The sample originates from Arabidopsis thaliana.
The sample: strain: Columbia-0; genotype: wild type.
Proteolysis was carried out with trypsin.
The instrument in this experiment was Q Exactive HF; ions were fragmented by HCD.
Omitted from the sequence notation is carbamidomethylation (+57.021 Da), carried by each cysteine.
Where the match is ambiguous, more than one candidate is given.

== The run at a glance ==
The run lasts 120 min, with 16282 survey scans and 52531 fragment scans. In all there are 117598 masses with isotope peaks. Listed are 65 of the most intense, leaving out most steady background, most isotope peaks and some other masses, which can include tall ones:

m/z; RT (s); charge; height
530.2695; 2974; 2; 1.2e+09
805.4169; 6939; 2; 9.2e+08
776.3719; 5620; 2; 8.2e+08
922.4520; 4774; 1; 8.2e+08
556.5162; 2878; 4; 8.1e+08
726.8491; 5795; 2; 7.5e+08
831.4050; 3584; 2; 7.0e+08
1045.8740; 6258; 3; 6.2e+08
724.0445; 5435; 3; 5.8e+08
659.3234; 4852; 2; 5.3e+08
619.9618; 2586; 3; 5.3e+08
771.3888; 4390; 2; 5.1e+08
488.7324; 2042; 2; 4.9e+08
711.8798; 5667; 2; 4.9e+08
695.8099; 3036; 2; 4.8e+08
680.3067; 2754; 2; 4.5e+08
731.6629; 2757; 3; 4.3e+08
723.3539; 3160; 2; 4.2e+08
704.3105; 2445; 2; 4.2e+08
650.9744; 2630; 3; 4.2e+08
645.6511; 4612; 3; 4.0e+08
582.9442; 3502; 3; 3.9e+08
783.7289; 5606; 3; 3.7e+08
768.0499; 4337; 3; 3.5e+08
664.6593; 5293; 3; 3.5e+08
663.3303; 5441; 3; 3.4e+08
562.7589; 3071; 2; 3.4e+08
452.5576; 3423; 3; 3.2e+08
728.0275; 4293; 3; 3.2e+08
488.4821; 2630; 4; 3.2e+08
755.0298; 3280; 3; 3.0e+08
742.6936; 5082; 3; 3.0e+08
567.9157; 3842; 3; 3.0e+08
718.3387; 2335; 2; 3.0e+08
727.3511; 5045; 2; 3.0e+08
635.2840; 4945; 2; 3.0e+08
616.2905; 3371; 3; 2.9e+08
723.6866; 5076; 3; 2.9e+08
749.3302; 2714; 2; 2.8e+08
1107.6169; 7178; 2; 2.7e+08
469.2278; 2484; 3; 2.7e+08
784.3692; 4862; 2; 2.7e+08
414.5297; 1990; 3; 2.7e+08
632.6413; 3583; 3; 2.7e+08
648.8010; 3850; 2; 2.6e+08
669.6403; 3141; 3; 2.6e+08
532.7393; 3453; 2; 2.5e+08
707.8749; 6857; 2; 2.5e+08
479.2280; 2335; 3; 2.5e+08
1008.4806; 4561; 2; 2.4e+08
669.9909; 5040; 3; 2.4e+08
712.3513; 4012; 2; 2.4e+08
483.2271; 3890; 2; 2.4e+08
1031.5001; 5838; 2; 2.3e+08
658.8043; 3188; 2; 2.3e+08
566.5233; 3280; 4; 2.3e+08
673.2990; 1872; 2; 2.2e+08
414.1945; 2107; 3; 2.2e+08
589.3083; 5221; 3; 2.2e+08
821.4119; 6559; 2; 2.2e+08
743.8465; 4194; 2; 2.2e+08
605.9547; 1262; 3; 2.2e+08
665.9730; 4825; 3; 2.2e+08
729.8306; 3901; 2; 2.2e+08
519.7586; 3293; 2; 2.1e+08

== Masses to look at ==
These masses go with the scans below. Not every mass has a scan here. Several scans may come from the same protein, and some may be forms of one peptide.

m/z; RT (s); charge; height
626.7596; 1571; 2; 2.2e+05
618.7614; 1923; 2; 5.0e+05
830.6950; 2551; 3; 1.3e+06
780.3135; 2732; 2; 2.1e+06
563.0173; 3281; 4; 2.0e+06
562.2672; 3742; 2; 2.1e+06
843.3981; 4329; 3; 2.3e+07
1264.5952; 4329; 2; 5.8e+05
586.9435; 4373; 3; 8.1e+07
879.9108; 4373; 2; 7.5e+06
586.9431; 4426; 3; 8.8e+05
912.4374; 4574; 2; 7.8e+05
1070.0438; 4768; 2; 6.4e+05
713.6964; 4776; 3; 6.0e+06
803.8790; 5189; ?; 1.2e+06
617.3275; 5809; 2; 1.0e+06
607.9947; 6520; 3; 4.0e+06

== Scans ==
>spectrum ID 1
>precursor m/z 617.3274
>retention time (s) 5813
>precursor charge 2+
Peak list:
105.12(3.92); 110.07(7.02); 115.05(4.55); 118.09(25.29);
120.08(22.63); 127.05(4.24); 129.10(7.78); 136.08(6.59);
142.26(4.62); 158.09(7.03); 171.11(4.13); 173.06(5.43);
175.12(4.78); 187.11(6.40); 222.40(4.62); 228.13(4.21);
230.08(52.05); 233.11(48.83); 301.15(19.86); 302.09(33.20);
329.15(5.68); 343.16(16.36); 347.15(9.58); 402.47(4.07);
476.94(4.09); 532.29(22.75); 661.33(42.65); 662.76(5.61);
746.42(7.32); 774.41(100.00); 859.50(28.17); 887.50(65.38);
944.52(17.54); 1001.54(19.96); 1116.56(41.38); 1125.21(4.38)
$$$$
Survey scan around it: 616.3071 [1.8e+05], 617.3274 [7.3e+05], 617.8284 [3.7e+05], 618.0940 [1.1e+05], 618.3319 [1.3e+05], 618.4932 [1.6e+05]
Plausible peptides:
- RFLDELIGGDV 99%
Interpreted peaks: 115.05 int. GG; 118.09 y1; 120.08 immonium F; 171.11 int. IG; 173.06 int. GD; 228.13 int. IGG; 230.08 int. GGD; 233.11 y2; 329.15 y4-H2O; 343.16 int. IGGD; 347.15 y4; 532.29 b4; 661.33 b5; 774.41 b6; 859.50 a7; 887.50 b7; 944.52 b8; 1001.54 b9; 1116.56 b10

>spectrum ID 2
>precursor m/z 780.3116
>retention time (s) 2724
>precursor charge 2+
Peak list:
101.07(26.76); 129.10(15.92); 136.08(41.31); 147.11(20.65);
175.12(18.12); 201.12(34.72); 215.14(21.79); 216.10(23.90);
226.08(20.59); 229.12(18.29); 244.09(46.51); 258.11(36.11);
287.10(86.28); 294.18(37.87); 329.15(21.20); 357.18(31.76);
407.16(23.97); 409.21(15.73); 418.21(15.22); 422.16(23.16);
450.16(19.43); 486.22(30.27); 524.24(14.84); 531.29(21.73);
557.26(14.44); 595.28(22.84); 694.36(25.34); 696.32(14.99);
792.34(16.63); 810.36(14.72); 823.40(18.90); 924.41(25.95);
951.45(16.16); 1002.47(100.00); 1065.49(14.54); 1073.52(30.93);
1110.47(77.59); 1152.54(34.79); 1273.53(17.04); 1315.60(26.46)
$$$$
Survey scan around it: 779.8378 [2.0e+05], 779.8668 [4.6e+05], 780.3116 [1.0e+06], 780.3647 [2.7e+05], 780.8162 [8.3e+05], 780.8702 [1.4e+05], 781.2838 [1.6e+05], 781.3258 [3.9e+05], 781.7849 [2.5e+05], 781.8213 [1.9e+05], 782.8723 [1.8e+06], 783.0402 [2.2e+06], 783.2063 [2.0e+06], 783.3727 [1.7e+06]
Plausible peptides:
- N(+0.98)GNYGENNTADDFK 90%
- NGN(+0.98)YGENNTADDFK 5%
These differ only in where the modification sits.
Interpreted peaks, assuming the first: 129.10 y1-H2O; 136.08 immonium Y; 147.11 y1; 287.10 b3; 294.18 y2; 409.21 y3; 422.16 a4; 450.16 b4; 524.24 y4; 595.28 y5; 696.32 y6; 810.36 y7; 924.41 y8; 1110.47 y10; 1273.53 y11

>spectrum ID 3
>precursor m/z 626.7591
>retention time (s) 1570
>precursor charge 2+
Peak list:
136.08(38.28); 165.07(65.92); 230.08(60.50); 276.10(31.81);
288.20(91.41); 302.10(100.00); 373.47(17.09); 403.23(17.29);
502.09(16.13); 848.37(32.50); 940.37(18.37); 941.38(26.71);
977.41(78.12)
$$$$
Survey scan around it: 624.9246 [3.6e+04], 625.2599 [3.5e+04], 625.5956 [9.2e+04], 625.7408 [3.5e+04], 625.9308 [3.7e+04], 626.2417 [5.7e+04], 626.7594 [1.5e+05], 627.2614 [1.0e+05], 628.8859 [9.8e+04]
Plausible peptides:
- M(+15.99)QEDNTDDLR 90%
Interpreted peaks: 276.10 b2; 288.20 y2; 403.23 y3; 848.37 y7; 977.41 y8

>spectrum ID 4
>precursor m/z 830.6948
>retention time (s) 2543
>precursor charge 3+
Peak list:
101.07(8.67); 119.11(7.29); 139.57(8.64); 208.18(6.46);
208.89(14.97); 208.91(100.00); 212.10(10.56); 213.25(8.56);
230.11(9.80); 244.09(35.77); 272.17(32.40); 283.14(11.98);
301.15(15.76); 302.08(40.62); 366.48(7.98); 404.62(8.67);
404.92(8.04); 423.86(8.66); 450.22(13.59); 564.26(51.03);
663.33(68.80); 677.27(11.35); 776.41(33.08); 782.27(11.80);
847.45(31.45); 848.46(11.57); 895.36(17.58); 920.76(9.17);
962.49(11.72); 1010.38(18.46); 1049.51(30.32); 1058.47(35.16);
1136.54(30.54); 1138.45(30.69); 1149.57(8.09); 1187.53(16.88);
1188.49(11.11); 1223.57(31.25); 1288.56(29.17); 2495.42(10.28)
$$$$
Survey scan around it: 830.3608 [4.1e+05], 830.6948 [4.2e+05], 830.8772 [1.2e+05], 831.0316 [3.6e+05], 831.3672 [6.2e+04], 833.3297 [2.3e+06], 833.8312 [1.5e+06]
Plausible peptides:
- DEGDHNNLDQQSSSDAIVNSSEK via the M+1 peak 99%
Interpreted peaks: 101.07 immonium Q; 244.09 int. DQ; 283.14 int. VNS-H2O; 301.15 int. VNS; 450.22 y4; 564.26 y5; 663.33 y6; 677.27 b12++; 776.41 y7; 782.27 b7; 847.45 y8; 895.36 b8; 962.49 y9; 1010.38 b9; 1049.51 y10; 1136.54 y11; 1138.45 b10; 1187.53 y22++; 1223.57 y12

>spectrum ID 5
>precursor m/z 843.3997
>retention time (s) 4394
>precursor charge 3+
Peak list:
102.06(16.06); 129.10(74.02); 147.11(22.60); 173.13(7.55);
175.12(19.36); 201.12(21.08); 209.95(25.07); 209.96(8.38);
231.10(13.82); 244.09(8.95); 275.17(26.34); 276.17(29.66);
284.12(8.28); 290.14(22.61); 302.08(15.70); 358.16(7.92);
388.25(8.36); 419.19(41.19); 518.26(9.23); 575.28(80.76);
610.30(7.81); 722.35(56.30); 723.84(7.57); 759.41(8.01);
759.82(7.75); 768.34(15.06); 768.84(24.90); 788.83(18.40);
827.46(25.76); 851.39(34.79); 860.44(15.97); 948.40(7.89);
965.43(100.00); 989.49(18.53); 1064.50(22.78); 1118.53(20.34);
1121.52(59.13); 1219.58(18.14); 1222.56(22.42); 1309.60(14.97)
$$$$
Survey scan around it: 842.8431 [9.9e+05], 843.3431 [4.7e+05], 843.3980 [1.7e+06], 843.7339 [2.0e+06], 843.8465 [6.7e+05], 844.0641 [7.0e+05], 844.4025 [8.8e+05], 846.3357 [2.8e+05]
Plausible peptides:
- KFPGETVTEETSTGVNEFGVEDR 99%
Interpreted peaks: 102.06 immonium E; 173.13 int. TV-CO; 175.12 y1; 201.12 int. TV; 231.10 int. ET; 244.09 int. NE; 276.17 b2; 284.12 int. PGE; 290.14 y2; 419.19 y3; 518.26 y4; 575.28 y5; 610.30 b11++; 722.35 y6; 723.84 b14-H2O++; 759.41 b7; 851.39 y7; 860.44 b8; 948.40 y8-NH3; 965.43 y8; 989.49 b9; 1064.50 y9; 1118.53 b10; 1121.52 y10; 1219.58 b11; 1222.56 y11; 1309.60 y12

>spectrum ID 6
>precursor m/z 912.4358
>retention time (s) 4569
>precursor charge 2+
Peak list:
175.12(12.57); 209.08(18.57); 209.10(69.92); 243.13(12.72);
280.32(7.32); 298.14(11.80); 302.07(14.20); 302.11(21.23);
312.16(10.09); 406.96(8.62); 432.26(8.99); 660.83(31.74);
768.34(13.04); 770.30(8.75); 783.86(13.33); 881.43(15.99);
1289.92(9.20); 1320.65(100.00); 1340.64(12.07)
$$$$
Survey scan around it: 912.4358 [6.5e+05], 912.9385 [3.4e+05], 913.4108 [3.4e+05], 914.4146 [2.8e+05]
Plausible peptides:
- ELSSSPGGDILESDYVR 90%
Interpreted peaks: 175.12 y1; 243.13 b2; 312.16 b3-H2O; 660.83 y12++; 768.34 y6; 881.43 y7; 1320.65 y12

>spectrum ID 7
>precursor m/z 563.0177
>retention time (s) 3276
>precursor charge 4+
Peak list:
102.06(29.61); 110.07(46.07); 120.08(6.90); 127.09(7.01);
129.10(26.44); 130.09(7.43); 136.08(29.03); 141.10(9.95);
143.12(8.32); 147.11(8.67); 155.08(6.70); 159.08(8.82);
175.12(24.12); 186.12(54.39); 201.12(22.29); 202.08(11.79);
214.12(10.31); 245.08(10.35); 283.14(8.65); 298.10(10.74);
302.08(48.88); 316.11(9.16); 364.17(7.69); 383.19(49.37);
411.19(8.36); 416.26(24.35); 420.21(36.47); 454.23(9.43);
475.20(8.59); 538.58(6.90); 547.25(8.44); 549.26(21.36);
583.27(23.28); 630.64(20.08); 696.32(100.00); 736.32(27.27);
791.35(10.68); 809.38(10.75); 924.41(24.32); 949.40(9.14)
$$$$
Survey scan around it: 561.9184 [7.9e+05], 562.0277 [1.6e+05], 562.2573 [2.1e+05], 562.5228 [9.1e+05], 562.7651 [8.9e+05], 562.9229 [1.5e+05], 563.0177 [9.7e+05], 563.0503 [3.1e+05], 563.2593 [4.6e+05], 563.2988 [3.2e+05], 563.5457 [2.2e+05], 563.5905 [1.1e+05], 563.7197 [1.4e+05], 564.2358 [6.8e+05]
Plausible peptides: none found

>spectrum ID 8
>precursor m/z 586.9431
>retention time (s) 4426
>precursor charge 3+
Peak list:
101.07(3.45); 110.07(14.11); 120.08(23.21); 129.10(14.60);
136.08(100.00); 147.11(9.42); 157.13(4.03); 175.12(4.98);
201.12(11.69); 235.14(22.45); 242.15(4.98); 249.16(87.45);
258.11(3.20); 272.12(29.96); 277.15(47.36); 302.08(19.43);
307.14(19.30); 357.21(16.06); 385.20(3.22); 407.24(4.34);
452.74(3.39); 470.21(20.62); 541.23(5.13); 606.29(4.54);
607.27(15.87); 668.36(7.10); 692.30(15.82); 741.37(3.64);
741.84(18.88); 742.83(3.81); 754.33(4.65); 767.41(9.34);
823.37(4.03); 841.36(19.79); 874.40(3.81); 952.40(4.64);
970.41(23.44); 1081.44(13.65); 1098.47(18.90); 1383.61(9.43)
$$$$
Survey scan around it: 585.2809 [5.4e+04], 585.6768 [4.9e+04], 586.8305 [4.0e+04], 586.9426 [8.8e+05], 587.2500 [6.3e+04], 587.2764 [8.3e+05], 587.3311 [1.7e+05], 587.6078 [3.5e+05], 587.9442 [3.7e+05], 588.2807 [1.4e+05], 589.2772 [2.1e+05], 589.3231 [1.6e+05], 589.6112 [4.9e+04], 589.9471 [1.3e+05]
Plausible peptides:
- IYVGDIQESFHYCK 99%
Interpreted peaks: 101.07 immonium Q; 110.07 immonium H; 120.08 immonium F; 129.10 y1-H2O; 136.08 immonium Y; 147.11 y1; 242.15 int. IQ; 249.16 a2; 258.11 int. QE; 272.12 int. VGD; 277.15 b2; 307.14 y2; 385.20 int. VGDI; 470.21 y3; 541.23 y8-NH3++; 606.29 y9++; 607.27 y4; 692.30 y11++; 741.84 y12++; 754.33 y5; 823.37 y13++; 841.36 y6; 952.40 y7-H2O; 970.41 y7; 1081.44 y8-NH3; 1098.47 y8; 1383.61 y11

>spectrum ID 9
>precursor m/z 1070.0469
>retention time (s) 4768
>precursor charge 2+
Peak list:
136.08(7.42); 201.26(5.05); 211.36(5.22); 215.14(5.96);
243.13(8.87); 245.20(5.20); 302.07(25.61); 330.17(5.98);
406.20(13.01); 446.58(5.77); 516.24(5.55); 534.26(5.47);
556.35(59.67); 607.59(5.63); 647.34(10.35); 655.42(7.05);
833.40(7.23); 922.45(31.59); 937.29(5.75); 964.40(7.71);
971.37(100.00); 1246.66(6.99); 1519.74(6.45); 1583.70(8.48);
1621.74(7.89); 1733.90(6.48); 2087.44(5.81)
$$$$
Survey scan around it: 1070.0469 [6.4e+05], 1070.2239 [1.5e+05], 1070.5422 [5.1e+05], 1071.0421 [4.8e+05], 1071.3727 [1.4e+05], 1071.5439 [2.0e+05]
Plausible peptides:
- EIYITGESYAGHYVPQLAK 90%
Interpreted peaks: 136.08 immonium Y; 215.14 a2; 243.13 b2; 406.20 b3; 556.35 y5; 655.42 y6; 1246.66 y11; 1519.74 y14; 1733.90 y16

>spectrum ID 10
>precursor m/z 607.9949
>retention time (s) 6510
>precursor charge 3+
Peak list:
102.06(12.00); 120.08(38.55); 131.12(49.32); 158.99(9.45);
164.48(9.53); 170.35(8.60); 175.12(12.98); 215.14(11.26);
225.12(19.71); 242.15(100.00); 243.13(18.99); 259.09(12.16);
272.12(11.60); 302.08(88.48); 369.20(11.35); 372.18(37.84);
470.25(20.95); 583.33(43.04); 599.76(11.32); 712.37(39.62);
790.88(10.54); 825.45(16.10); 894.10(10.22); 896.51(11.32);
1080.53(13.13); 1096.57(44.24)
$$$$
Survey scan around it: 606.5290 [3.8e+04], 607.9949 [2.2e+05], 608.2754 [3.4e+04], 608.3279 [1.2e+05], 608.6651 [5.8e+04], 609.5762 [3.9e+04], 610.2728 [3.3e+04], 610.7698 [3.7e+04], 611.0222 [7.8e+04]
Plausible peptides:
- LQIEEIAEALELTGHR 99%
Interpreted peaks: 102.06 immonium E; 175.12 y1; 215.14 int. LT; 225.12 b2-NH3; 242.15 b2; 243.13 int. IE; 259.09 int. EE; 369.20 y3; 372.18 int. IEE; 470.25 y4; 583.33 y5; 712.37 y6; 825.45 y7; 896.51 y8; 1096.57 y10

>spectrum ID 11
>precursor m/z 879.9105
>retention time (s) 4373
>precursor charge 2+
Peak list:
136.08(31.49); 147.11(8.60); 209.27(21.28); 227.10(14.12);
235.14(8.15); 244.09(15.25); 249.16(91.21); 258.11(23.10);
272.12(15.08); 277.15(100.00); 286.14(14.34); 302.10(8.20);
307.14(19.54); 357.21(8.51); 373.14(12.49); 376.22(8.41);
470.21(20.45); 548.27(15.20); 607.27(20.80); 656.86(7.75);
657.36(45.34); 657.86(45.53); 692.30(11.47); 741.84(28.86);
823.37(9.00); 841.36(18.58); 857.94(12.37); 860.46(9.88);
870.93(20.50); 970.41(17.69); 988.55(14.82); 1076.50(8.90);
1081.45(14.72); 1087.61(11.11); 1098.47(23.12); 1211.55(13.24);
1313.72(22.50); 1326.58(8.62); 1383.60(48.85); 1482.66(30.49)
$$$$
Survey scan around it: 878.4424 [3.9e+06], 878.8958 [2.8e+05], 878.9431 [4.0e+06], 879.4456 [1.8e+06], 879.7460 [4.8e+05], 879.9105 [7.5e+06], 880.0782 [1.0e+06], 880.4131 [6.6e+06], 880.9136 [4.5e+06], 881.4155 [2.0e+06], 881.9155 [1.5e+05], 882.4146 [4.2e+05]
The same neutral mass as scan 8, at another charge. The peaks in common include scan 8's y4, y6, y7, y8, y11, y11++, y12++ and y13++.
Plausible peptides:
- IYVGDIQESFHYCK 99%
Interpreted peaks: 136.08 immonium Y; 147.11 y1; 249.16 a2; 258.11 int. QE; 272.12 int. VGD; 277.15 b2; 286.14 int. GDI; 307.14 y2; 376.22 b3; 470.21 y3; 548.27 b5; 607.27 y4; 692.30 y11++; 741.84 y12++; 823.37 y13++; 841.36 y6; 970.41 y7; 1081.45 y8-NH3; 1098.47 y8; 1211.55 y9; 1326.58 y10; 1383.60 y11; 1482.66 y12

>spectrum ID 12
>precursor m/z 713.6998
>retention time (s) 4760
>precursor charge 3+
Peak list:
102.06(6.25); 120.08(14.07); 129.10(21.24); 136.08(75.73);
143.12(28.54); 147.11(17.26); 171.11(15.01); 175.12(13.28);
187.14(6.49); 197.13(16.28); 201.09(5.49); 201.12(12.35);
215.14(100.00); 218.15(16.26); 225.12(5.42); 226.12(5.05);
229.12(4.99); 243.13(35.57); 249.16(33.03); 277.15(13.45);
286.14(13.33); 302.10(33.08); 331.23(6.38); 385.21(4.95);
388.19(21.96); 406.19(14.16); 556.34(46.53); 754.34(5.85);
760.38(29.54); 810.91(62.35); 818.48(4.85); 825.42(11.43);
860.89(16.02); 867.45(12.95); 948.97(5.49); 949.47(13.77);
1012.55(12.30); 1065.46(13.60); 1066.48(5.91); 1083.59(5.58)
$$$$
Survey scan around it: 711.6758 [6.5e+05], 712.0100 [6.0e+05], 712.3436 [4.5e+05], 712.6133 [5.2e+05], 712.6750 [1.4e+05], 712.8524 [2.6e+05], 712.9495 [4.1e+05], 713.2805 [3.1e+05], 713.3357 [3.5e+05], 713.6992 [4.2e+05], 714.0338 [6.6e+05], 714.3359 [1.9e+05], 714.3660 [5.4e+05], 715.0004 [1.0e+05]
Same neutral mass as scan 9, at another charge and at about the same time. Shared peaks include scan 9's b2, b3 and y5.
Plausible peptides:
- EIYITGESYAGHYVPQLAK 99%
Interpreted peaks: 102.06 a1; 129.10 y1-H2O; 136.08 immonium Y; 147.11 y1; 197.13 int. VP; 201.12 y2-NH3; 215.14 a2; 218.15 y2; 225.12 b2-H2O; 226.12 int. PQ; 243.13 b2; 249.16 int. IY-CO; 277.15 int. IY; 331.23 y3; 388.19 b3-H2O; 406.19 b3; 556.34 y5; 760.38 y14++; 810.91 y15++; 818.48 y7; 867.45 y16++; 948.97 y17++; 1012.55 y9; 1083.59 y10

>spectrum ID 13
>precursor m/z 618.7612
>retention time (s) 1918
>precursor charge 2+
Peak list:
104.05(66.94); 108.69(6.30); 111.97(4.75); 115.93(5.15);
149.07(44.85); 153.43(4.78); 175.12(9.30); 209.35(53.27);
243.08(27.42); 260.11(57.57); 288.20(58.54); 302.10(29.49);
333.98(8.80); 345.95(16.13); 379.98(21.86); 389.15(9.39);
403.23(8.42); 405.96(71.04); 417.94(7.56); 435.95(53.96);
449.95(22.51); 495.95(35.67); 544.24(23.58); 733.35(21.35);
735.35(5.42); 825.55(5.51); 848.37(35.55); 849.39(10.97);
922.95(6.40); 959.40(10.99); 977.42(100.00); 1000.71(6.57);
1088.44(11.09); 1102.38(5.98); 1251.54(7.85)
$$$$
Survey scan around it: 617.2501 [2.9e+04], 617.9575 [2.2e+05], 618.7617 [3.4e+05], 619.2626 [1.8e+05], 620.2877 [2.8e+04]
Against scan 3, this peptide measures about 16.00 Da lighter. The peaks in common include that scan's y2, y3, y7 and y8. Moved by the same mass: scan 3's b2 to 260.11.
Plausible peptides:
- MQEDNTDDLR 99%
Interpreted peaks: 104.05 immonium M; 175.12 y1; 243.08 b2-NH3; 260.11 b2; 288.20 y2; 389.15 b3; 403.23 y3; 544.24 y9-H2O++; 733.35 y6; 848.37 y7; 959.40 y8-H2O; 977.42 y8; 1088.44 y9-NH3

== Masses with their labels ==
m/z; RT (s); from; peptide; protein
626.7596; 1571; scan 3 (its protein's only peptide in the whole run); M(+15.99)QEDNTDDLR; At1g47840 (rests on one peptide)
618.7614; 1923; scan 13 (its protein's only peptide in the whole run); MQEDNTDDLR; At1g47840 (rests on one peptide)
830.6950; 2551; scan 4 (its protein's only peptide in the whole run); DEGDHNNLDQQSSSDAIVNSSEK via the M+1 peak; IAR1 (rests on one peptide)
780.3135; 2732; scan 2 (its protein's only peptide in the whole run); N(+0.98)GNYGENNTADDFK (site uncertain); SWI3A (rests on one peptide)
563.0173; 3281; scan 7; unknown; -
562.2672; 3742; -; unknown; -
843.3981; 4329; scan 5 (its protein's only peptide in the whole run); KFPGETVTEETSTGVNEFGVEDR; CURT1D (rests on one peptide)
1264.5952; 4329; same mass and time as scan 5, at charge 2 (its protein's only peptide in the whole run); KFPGETVTEETSTGVNEFGVEDR; CURT1D (rests on one peptide)
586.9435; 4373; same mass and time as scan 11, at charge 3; IYVGDIQESFHYCK; SAP130A
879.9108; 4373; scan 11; IYVGDIQESFHYCK; SAP130A
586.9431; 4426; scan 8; IYVGDIQESFHYCK; SAP130A
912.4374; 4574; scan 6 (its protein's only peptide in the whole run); ELSSSPGGDILESDYVR; WYR (rests on one peptide)
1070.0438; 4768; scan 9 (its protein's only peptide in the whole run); EIYITGESYAGHYVPQLAK; SCPL25 (rests on one peptide)
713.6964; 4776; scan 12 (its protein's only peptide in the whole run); EIYITGESYAGHYVPQLAK; SCPL25 (rests on one peptide)
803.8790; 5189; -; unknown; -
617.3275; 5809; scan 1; RFLDELIGGDV; UGT71C3
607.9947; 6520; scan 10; LQIEEIAEALELTGHR; UGT71C3

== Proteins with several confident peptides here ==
- Scans 1 and 10: 2 peptides of UDP-glycosyltransferase 71C3 (UGT71C3, Q9LML7). These scans cover residues 297-312 and 466-476 of its 476 residues.